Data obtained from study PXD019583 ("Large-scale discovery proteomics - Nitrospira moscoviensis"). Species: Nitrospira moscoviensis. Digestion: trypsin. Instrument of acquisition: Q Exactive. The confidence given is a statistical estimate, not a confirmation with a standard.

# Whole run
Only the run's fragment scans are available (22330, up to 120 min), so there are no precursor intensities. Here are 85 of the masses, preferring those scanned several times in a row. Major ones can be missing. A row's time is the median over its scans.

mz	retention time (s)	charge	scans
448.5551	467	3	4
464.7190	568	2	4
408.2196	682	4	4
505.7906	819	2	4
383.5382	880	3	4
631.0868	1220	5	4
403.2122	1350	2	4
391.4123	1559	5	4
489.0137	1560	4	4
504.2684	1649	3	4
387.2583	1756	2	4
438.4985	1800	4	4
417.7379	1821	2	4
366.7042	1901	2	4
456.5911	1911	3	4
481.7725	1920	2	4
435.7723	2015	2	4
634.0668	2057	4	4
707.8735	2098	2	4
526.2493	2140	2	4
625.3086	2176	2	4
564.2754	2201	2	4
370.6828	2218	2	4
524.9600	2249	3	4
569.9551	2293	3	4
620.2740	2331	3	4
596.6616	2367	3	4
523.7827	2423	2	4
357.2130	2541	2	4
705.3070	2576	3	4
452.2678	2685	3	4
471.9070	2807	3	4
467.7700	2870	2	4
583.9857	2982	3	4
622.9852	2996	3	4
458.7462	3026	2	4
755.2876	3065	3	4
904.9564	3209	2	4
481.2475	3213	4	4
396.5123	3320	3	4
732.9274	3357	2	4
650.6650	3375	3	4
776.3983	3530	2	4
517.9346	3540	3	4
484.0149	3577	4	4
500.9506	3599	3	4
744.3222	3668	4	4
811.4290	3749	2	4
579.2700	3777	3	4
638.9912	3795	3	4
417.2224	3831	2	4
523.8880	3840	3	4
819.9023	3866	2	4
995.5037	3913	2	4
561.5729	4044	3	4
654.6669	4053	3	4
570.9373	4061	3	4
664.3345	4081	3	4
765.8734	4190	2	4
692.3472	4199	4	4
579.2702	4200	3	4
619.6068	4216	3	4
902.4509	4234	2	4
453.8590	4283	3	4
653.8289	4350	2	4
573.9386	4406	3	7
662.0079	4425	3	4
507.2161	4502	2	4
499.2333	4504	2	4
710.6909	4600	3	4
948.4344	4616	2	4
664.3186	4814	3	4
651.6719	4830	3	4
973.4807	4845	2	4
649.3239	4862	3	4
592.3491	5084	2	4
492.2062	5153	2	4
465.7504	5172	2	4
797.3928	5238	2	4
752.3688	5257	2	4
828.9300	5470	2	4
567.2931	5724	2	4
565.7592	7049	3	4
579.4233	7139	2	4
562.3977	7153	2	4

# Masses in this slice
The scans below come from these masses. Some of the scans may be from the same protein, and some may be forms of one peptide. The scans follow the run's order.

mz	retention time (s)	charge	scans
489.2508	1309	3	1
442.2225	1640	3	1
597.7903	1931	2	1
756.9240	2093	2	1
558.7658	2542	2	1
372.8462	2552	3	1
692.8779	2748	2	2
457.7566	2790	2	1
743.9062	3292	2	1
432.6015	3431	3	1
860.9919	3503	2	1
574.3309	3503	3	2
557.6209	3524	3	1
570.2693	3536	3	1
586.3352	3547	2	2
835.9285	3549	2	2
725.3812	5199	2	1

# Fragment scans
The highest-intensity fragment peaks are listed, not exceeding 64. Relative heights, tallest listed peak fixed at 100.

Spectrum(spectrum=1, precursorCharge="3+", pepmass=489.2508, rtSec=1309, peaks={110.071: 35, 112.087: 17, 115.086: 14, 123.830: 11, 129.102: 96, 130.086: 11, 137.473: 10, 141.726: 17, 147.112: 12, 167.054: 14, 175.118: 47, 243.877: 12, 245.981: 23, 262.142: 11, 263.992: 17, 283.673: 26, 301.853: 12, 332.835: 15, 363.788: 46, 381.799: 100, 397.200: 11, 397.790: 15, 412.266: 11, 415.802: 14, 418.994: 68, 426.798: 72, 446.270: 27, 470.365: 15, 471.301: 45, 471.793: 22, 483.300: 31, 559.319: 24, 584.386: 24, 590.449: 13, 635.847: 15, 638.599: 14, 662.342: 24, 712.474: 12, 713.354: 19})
Fragment ions: imm. R-NH3 (112.09), y1 (175.12), b4 (412.27), y4 (446.27), b5 (483.30), y6 (662.34)
Interpretation: VRGVAM[+15.9949]SSTDGLTR [fairly high]

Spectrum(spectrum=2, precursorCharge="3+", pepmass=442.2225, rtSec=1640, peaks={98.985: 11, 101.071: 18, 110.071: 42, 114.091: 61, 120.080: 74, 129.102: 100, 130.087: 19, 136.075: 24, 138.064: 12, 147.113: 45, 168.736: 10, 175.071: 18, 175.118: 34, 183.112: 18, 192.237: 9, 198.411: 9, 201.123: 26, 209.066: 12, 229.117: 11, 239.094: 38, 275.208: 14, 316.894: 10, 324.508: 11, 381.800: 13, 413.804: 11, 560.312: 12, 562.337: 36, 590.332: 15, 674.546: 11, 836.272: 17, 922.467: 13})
Fragment ions: y1-H2O (129.10), y1-NH3 (130.09), y1 (147.11), a2 (201.12), b2 (229.12), y2 (275.21), y5 (562.34)
Interpretation: LDSSSC[+57.0215]IGMVKK [fairly high]

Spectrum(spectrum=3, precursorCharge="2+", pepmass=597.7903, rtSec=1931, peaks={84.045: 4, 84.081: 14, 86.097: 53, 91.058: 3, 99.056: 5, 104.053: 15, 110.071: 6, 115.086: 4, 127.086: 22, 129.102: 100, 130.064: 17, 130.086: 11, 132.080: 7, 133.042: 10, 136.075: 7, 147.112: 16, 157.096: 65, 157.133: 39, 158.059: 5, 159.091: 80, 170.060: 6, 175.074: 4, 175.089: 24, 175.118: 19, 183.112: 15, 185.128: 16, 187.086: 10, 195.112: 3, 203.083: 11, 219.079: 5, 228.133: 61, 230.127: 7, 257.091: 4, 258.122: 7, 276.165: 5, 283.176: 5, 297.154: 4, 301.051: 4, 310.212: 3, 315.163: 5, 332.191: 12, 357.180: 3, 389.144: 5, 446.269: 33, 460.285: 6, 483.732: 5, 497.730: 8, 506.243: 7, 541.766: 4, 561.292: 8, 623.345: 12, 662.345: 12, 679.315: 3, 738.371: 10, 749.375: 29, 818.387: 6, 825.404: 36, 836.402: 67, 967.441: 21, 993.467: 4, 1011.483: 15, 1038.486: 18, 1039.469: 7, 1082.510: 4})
Against scan 1, the neutral mass is about 271.16 Da lighter. Shared peaks include that scan's y1, y4 and y6.
Fragment ions: imm. L/I (86.10), imm. M (104.05), a2 (129.10), b2 (157.10), int. AM-CO (175.09), y1 (175.12), int. AM (203.08), int. MS (219.08), b3 (228.13), y2 (276.17), y4 (446.27), y5 (561.29), y6 (662.35), y7 (749.38), y8-H2O (818.39), y8 (836.40), y9 (967.44), y10 (1038.49)
Interpretation: GVAMSSTDGLTR [high]
Further peaks fit a co-eluting peptide: LAWSDYKGQK (2+, m/z 598.31): y1 (147.11), b2 (185.13), y3 (332.19), y4 (460.29), y5 (623.35), y6 (738.37), y7 (825.40), y8 (1011.48)

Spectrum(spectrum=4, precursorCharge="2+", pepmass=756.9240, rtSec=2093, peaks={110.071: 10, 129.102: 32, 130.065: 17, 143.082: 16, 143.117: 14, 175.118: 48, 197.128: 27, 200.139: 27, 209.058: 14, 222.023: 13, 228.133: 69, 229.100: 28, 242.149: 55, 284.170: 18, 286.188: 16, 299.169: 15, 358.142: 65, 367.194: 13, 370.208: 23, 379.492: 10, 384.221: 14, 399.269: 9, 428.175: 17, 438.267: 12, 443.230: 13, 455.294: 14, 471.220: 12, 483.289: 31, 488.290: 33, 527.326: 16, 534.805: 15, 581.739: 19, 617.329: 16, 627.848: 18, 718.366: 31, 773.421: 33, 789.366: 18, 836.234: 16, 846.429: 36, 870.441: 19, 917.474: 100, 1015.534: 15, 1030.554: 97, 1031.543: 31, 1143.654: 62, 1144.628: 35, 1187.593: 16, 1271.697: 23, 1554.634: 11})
Fragment ions: y1-H2O (129.10), b2 (143.08), int. VQ-CO (200.14), int. VQ (228.13), b3 (242.15), y2-NH3 (286.19), int. AVQ (299.17), b4 (370.21), a5 (455.29), b5 (483.29), y5 (488.29), y6 (617.33), y12-NH3^2+ (627.85), y8 (846.43), y9 (917.47), y10 (1030.55), y11 (1143.65), y12 (1271.70)
Interpretation: AAVQLLAQTEGAGRK [high]

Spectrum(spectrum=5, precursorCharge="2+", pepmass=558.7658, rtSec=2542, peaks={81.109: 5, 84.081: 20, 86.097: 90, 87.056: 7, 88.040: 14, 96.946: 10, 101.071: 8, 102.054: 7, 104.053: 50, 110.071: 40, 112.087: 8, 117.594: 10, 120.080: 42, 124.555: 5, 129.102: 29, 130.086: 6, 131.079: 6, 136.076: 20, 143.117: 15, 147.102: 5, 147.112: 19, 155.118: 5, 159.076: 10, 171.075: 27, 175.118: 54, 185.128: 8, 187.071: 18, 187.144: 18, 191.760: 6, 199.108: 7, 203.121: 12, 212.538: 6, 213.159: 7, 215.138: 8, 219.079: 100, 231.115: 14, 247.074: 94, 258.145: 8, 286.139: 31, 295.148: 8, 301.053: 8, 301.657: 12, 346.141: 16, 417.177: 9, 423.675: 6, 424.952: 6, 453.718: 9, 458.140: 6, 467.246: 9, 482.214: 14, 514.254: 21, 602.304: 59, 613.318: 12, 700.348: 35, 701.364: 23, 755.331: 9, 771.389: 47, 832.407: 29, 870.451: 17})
Fragment ions: a1 (88.04), imm. M (104.05), imm. H (110.07), imm. R-NH3 (112.09), int. AS-CO (131.08), int. AS (159.08), y1 (175.12), int. MV-CO (203.12), a2 (219.08), int. MV (231.12), b2 (247.07), int. VAS (258.15), y2-NH3 (295.15), b3 (346.14), b4 (417.18), y4 (514.25), y5 (613.32), y6 (700.35), y7 (771.39), y8 (870.45)
Interpretation: DMVASVMAHR [high]

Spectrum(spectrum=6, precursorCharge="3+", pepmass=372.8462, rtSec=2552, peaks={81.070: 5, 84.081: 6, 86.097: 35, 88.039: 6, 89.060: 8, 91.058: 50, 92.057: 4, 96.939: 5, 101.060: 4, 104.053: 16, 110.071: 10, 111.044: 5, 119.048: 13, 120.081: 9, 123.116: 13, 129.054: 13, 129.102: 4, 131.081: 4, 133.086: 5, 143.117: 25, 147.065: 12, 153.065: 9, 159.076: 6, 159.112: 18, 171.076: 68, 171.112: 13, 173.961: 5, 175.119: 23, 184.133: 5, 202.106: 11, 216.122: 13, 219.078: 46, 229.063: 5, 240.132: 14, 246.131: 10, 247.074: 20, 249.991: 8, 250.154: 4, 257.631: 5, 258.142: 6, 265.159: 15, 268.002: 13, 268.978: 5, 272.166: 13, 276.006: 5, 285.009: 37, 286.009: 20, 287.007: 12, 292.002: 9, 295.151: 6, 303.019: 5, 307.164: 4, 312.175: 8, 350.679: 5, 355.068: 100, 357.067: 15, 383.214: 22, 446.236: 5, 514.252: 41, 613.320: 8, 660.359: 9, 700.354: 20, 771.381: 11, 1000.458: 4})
The same neutral mass as scan 5, in a different charge state and at about the same time. The peaks in common include that scan's b2, y1, y4, y5, y6 and y7.
Fragment ions: a1 (88.04), imm. M (104.05), imm. H (110.07), y1 (175.12), a2 (219.08), b2-H2O (229.06), int. VAS-H2O (240.13), b2 (247.07), y4^2+ (257.63), int. VAS (258.14), y2-NH3 (295.15), y5^2+ (307.16), y2 (312.18), y6^2+ (350.68), y3 (383.21), y4 (514.25), y5 (613.32), y6 (700.35), y7 (771.38)
Interpretation: DMVASVMAHR [high]

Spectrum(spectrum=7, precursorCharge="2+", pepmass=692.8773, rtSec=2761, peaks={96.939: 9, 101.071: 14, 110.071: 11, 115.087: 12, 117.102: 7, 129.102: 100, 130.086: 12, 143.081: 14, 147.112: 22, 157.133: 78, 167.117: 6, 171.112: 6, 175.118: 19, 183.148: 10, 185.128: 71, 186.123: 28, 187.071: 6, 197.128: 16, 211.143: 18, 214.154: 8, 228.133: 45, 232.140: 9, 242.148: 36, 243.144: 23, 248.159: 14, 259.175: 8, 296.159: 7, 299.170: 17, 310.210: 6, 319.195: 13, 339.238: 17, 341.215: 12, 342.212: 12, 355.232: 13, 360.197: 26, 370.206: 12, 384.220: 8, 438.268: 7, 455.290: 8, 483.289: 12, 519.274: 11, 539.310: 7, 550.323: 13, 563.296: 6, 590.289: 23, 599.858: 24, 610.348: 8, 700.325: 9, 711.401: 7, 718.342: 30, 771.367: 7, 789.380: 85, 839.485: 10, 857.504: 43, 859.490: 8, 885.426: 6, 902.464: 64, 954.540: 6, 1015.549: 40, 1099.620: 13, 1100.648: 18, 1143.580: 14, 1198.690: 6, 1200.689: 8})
Compared with scan 4, this peptide measures about 128.09 Da lighter. Shared peaks include that scan's b2, b3, b4 and b5. Shifted by that mass: that scan's y5 to 360.20 (y4 here), y8 to 718.34 (y7 here), y9 to 789.38 (y8 here), y10 to 902.46 (y9 here), y11 to 1015.55 (y10 here).
Fragment ions: imm. Q (101.07), a2 (115.09), b2 (143.08), y1 (175.12), a3 (214.15), y2 (232.14), b3 (242.15), int. AVQ (299.17), int. VQL (341.22), a4 (342.21), int. QLL (355.23), y4 (360.20), b4 (370.21), b5 (483.29), y11-H2O^2+ (563.30), y6 (590.29), y7 (718.34), y8-H2O (771.37), y8 (789.38), y9 (902.46), y10 (1015.55)
Interpretation: AAVQLLAQTEGAGR [high]

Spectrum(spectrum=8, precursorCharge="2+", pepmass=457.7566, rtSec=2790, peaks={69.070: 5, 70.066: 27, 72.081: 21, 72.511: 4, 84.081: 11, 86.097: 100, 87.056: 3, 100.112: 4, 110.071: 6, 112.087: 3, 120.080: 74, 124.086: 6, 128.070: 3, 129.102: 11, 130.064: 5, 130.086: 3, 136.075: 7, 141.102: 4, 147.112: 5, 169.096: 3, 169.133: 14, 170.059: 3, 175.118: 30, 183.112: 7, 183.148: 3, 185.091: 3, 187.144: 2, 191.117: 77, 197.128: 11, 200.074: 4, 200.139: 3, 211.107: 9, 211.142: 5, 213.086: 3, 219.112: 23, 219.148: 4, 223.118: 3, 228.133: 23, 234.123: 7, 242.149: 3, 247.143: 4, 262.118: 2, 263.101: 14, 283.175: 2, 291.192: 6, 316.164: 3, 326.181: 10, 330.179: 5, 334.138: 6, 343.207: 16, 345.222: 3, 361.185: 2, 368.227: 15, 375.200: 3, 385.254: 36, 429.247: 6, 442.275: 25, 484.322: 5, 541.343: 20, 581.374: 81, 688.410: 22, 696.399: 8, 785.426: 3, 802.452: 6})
Fragment ions: imm. P (70.07), imm. V (72.08), imm. L/I (86.10), imm. R-NH3 (112.09), imm. F (120.08), int. PV-CO (169.13), y1 (175.12), int. PL-CO (183.15), int. DP-CO (185.09), a2 (191.12), int. PV (197.13), int. PL (211.14), int. DP (213.09), b2 (219.11), int. FD (263.10), y5^2+ (291.19), b3 (334.14), y3-NH3 (368.23), y3 (385.25), y4 (484.32), y5 (581.37), y6 (696.40)
Interpretation: AFDPVPLR [high]
Further peaks fit a co-eluting peptide: INFVVPAR (2+, m/z 458.27): b2 (228.13), y3 (343.21), b3 (375.20), y4 (442.28), y5 (541.34), y6 (688.41), y7 (802.45)

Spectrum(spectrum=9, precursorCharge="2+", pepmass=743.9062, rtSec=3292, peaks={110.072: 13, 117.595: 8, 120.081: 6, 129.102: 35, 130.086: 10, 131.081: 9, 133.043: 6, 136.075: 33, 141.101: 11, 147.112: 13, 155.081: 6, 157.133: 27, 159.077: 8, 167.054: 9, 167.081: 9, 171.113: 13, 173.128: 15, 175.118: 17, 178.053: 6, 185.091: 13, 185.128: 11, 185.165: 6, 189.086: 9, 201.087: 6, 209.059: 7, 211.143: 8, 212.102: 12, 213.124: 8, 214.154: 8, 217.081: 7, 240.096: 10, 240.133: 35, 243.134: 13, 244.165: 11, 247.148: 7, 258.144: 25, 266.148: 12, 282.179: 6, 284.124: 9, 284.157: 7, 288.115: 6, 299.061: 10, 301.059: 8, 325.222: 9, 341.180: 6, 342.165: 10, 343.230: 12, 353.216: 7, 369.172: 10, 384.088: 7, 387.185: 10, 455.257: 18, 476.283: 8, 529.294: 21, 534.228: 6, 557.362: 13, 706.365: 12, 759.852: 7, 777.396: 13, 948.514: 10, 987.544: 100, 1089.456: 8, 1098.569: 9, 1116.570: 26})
Fragment ions: b2 (171.11), y1 (175.12), b3-H2O (240.13), b3 (258.14), int. PLA (282.18), b4-H2O (353.22), int. GSIE (387.19), y4 (476.28), y6 (706.37), y7 (777.40), y9 (987.54), y10-H2O (1098.57), y10 (1116.57)
Interpretation: IGSIEPLATETVTR [high]

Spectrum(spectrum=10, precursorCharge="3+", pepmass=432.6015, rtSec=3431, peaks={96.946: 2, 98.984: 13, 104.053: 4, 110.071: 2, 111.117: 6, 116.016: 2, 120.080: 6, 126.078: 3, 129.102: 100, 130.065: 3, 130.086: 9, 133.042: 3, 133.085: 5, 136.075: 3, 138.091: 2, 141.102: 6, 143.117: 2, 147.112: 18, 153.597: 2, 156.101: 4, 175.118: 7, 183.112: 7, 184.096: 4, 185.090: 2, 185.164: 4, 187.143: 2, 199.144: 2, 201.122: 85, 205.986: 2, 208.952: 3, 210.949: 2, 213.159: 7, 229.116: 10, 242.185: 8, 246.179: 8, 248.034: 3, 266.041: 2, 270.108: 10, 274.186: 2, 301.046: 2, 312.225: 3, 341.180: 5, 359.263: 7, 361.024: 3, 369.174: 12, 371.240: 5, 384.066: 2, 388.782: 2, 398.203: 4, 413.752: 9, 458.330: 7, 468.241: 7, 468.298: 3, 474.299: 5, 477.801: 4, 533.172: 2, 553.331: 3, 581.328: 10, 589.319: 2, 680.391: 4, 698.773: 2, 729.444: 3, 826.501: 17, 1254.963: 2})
Fragment ions: y1-H2O (129.10), y1-NH3 (130.09), y1 (147.11), a2 (201.12), b2 (229.12), y2 (246.18), int. PGD (270.11), int. VVL (312.23), y3 (359.26), int. PGDV (369.17), int. KPGD (398.20), y8^2+ (413.75), y4 (458.33), int. PGDVV (468.24), y9^2+ (477.80), int. PGDVVL (581.33), y7 (729.44), y8 (826.50)
Interpretation: DLIKPGDVVLVK [high]

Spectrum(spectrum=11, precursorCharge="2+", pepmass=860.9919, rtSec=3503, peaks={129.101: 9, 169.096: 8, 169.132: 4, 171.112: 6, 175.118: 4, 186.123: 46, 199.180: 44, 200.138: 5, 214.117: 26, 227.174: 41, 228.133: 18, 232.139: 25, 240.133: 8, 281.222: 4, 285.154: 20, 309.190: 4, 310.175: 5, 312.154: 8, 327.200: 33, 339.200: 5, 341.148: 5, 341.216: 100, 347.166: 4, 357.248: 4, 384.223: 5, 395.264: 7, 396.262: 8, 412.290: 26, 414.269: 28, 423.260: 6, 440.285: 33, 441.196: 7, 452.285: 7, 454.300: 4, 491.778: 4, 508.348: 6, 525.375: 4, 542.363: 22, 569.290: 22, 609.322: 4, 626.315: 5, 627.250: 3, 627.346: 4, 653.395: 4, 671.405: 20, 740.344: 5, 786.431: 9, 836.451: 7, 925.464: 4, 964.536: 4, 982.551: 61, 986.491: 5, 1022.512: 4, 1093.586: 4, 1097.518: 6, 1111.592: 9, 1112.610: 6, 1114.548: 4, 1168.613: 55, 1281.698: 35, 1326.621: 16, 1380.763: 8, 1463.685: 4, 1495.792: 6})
Fragment ions: y1-H2O (129.10), int. LG (171.11), int. KG (186.12), a2 (199.18), int. IN-CO (200.14), int. NV (214.12), b2 (227.17), int. IN (228.13), int. PVD (312.15), int. INV (327.20), b3 (341.22), y3 (357.25), int. NVLG (384.22), a4 (412.29), y4 (414.27), b4-NH3 (423.26), b4 (440.29), int. EPVD (441.20), y9^2+ (491.78), y5 (542.36), int. PVDEK (569.29), int. PVDEKG (626.32), y6-H2O (653.40), y6 (671.41), y7 (786.43), y9-H2O (964.54), y9 (982.55), y10-H2O (1093.59), y10 (1111.59), y11 (1168.61), y12 (1281.70), y13 (1380.76)
Interpretation: LINVLGEPVDEKGPIK [high]

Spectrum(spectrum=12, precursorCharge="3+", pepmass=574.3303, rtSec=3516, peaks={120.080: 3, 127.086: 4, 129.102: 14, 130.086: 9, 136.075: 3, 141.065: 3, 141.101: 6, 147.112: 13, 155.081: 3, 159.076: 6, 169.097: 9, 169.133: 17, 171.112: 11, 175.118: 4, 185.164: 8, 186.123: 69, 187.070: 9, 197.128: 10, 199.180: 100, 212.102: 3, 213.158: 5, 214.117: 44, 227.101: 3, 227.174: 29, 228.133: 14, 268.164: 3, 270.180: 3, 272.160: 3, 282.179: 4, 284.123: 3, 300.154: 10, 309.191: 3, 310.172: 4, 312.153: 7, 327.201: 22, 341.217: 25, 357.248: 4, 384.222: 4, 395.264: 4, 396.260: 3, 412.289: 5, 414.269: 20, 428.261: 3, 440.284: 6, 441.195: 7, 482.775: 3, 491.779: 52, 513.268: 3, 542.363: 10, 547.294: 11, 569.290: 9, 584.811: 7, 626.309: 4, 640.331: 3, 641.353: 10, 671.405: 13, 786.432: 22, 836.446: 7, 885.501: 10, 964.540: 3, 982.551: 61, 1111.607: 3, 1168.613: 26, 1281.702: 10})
The same neutral mass as scan 11, in a different charge state and at about the same time. Shared peaks include that scan's y4, y5, y6, y7, y9, y9^2+, y11 and y12.
Fragment ions: int. GP-CO (127.09), y1-H2O (129.10), y1-NH3 (130.09), y1 (147.11), int. GP (155.08), int. GE-CO (159.08), int. PV-CO (169.13), int. LG (171.11), int. VL-CO (185.16), int. KG (186.12), int. GE (187.07), int. PV (197.13), a2 (199.18), int. VL (213.16), int. NV (214.12), int. EP (227.10), b2 (227.17), int. IN (228.13), int. GPI (268.16), int. VLG (270.18), int. GEP (284.12), int. LGE (300.15), int. PVD (312.15), y6-H2O^2+ (327.20), b3 (341.22), y3 (357.25), int. NVLG (384.22), y4-H2O (396.26), a4 (412.29), y4 (414.27), b4 (440.28), int. EPVD (441.20), y9-H2O^2+ (482.78), y9^2+ (491.78), y5 (542.36), y10-H2O^2+ (547.29), int. PVDEK (569.29), y11^2+ (584.81), int. PVDEKG (626.31), y12^2+ (641.35), y6 (671.41), y7 (786.43), y8 (885.50), y9-H2O (964.54), y9 (982.55), y11 (1168.61), y12 (1281.70)
Interpretation: LINVLGEPVDEKGPIK [high]

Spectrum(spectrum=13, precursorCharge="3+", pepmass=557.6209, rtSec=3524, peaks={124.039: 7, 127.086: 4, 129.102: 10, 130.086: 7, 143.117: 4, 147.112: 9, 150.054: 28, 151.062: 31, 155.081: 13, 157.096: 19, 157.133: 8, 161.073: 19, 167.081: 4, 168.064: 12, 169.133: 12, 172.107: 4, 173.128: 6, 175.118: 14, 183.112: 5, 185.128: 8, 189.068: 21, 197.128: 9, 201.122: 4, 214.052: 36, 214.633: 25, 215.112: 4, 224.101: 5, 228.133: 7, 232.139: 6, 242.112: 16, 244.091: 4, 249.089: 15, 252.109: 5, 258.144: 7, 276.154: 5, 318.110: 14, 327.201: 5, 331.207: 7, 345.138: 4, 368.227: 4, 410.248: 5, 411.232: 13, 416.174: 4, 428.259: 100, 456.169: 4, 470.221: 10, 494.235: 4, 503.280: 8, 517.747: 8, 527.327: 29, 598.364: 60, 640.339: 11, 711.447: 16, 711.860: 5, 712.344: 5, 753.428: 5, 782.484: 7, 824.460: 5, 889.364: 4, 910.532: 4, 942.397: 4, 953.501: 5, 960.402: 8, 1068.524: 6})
Fragment ions: int. VG-CO (129.10), int. VG (157.10), int. AI-CO (157.13), a2 (161.07), int. VP-CO (169.13), y1 (175.12), int. AI (185.13), b2 (189.07), int. VP (197.13), y4^2+ (214.63), y2-NH3 (215.11), int. VQ (228.13), y2 (232.14), int. QD (244.09), b3 (318.11), int. AAIA (327.20), y3 (331.21), int. QDT (345.14), y4-H2O (410.25), y4-NH3 (411.23), y4 (428.26), y5 (527.33), y6 (598.36), y7 (711.45), y8 (782.48), b9 (889.36), b10-H2O (942.40), b10 (960.40)
Interpretation: GMEVQDTGAAIAVPVGR [high]
Further peaks fit a co-eluting peptide: TM[+15.9949]PGSLDEALHNLEK (3+, m/z 557.60): y1 (147.11), b2 (249.09), y2 (276.15), y4 (503.28), y5 (640.34), y7 (824.46), y8 (953.50), y9 (1068.52)

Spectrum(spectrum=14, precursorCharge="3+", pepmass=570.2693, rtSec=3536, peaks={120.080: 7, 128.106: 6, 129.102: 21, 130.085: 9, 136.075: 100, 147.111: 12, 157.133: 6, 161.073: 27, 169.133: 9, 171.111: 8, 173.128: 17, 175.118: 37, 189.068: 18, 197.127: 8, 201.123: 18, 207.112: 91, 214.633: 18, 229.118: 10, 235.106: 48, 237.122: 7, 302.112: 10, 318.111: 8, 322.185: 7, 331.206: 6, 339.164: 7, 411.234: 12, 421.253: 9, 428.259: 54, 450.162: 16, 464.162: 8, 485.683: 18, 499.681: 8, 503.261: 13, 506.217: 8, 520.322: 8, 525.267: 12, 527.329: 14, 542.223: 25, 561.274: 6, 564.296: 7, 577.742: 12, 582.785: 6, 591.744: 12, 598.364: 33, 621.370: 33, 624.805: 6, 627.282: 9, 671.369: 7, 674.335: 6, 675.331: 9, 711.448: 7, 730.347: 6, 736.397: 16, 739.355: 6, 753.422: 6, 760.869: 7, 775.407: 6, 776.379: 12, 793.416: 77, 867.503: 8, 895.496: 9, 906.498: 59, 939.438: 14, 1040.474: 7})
Compared with scan 13, this peptide measures about 37.95 Da heavier. The peaks in common include scan 13's b3, y1, y3, y4, y4^2+, y5, y6 and y7.
Fragment ions: a2 (161.07), y1 (175.12), b2 (189.07), y4^2+ (214.63), b3 (318.11), y3 (331.21), y4-NH3 (411.23), y4 (428.26), y5 (527.33), y12^2+ (582.79), y6 (598.36), y7 (711.45), y15^2+ (760.87)
Interpretation: GMEVQDTGAAIAVPVGR with a calcium ion in place of two protons (+37.947 Da) (unlocalised) [fairly high]

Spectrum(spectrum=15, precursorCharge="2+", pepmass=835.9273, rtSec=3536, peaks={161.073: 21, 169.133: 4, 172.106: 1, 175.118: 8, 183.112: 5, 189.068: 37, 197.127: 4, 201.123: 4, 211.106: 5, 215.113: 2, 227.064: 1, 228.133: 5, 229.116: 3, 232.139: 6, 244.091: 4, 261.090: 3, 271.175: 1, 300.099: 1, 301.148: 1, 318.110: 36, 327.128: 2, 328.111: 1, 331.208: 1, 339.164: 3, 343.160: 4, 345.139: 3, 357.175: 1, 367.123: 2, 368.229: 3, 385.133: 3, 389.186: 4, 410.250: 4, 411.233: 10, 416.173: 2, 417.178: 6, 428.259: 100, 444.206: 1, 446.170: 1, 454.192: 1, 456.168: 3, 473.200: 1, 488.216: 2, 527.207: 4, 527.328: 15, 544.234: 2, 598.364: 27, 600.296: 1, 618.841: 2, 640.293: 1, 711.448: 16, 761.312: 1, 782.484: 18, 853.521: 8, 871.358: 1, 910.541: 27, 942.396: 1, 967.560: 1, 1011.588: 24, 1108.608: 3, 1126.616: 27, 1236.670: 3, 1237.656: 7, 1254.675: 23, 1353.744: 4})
Same neutral mass as scan 13, at another charge and at about the same time. The peaks in common include scan 13's y1, y2, y3, y4, y5, y6, y7 and y8.
Fragment ions: a2 (161.07), int. VP-CO (169.13), y1 (175.12), b2 (189.07), int. VP (197.13), int. EV-CO (201.12), int. EV-H2O (211.11), y2-NH3 (215.11), int. VQ (228.13), int. EV (229.12), y2 (232.14), int. QD (244.09), int. ME (261.09), b3-H2O (300.10), int. TGAA (301.15), b3 (318.11), int. QDT-H2O (327.13), y3 (331.21), int. EVQ-H2O (339.16), int. VQD (343.16), int. QDT (345.14), int. EVQ (357.18), a4 (389.19), y4-H2O (410.25), y4-NH3 (411.23), b4 (417.18), y4 (428.26), int. VQDT (444.21), int. MEVQ (488.22), y5 (527.33), y6 (598.36), y13-H2O^2+ (618.84), y7 (711.45), b7 (761.31), y8 (782.48), y9 (853.52), b9-H2O (871.36), y10 (910.54), b10-H2O (942.40), y11 (1011.59), y12-H2O (1108.61), y12 (1126.62), y13-H2O (1236.67), y13-NH3 (1237.66), y13 (1254.68), y14 (1353.74)
Interpretation: GMEVQDTGAAIAVPVGR [high]

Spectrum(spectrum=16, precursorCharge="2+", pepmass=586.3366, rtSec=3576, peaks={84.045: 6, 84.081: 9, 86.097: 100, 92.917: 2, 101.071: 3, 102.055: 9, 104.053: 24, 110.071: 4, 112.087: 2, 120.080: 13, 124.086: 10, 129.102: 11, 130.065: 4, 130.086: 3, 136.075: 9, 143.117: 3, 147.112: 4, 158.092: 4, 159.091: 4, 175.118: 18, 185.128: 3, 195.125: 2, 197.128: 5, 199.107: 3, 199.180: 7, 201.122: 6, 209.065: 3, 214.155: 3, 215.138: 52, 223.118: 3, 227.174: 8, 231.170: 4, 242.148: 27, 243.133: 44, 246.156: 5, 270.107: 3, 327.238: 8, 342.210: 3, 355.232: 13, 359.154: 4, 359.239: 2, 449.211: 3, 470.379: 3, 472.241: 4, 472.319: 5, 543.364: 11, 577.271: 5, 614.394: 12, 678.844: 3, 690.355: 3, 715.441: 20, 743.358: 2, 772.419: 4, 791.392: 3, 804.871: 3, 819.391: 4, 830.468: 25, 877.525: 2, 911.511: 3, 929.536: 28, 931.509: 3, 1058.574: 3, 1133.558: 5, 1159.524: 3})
Fragment ions: imm. E-H2O (84.05), imm. L/I (86.10), imm. E (102.06), imm. R-NH3 (112.09), y1-NH3 (158.09), y1 (175.12), int. AL (185.13), int. LI-CO (199.18), a2 (215.14), int. LI (227.17), b2 (243.13), y2 (246.16), y3-NH3 (342.21), int. DTAA (359.15), y3 (359.24), y4 (472.32), y6 (614.39), y7 (715.44), y8 (830.47), y9 (929.54), y10 (1058.57)
Interpretation: LEVDTAALIAR [high]

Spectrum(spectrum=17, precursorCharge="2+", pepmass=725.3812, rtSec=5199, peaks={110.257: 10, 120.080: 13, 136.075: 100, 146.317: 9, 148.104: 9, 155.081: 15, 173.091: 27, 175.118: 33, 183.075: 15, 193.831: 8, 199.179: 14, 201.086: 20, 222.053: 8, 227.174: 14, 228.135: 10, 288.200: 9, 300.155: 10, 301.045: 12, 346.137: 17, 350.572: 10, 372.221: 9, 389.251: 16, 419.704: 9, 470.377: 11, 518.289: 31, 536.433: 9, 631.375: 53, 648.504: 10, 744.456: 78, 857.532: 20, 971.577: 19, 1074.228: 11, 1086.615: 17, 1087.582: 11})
Fragment ions: imm. Y (136.08), a2 (173.09), y1 (175.12), b2-H2O (183.08), int. LL-CO (199.18), b2 (201.09), int. LL (227.17), int. NL (228.14), y2 (288.20), b3-H2O (346.14), y3-NH3 (372.22), y3 (389.25), y4 (518.29), y5 (631.38), y6 (744.46), y7 (857.53), y8 (971.58), y9 (1086.62)
Interpretation: EAYDNLLLETLR [high]

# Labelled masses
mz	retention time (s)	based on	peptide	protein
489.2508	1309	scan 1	VRGVAM[+15.9949]SSTDGLTR	atpD
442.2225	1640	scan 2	LDSSSC[+57.0215]IGMVKK	purN
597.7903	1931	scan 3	GVAMSSTDGLTR	atpD
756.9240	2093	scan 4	AAVQLLAQTEGAGRK	murF
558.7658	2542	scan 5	DMVASVMAHR	murF
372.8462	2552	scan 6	DMVASVMAHR	murF
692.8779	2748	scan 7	AAVQLLAQTEGAGR	murF
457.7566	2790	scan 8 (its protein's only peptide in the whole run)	AFDPVPLR	Uncharacterized protein (A0A0K2G799) (rests on one peptide)
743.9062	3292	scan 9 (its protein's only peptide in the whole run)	IGSIEPLATETVTR	Mercuric transport protein MerT (A0A0K2GHY6) (rests on one peptide)
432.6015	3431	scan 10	DLIKPGDVVLVK	murF
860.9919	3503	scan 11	LINVLGEPVDEKGPIK	atpD
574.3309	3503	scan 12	LINVLGEPVDEKGPIK	atpD
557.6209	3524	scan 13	GMEVQDTGAAIAVPVGR	atpD
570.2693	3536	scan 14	GMEVQDTGAAIAVPVGR with a calcium ion in place of two protons (+37.947 Da) (unlocalised)	atpD
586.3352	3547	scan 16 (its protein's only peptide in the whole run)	LEVDTAALIAR	Putative Cytochrome c (A0A0K2GH87) (rests on one peptide)
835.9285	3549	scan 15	GMEVQDTGAAIAVPVGR	atpD
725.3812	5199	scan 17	EAYDNLLLETLR	purN

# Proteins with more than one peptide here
- Scans 1, 3, 11, 12, 13, 14 and 15: 4 peptides of ATP synthase subunit beta (atpD, A0A0K2G7Z8). These scans cover residues 60-90 and 96-111 of its 480 residues.
- Scans 2 and 17: 2 peptides of Phosphoribosylglycinamide formyltransferase (purN, A0A0K2G999). These scans cover residues 77-88 and 334-345 of its 459 residues.
- Scans 4, 5, 6, 7 and 10: 4 peptides of UDP-N-acetylmuramoyl-tripeptide--D-alanyl-D-alanine ligase (murF, A0A0K2G873). These scans cover residues 134-143, 360-374 and 445-456 of its 481 residues.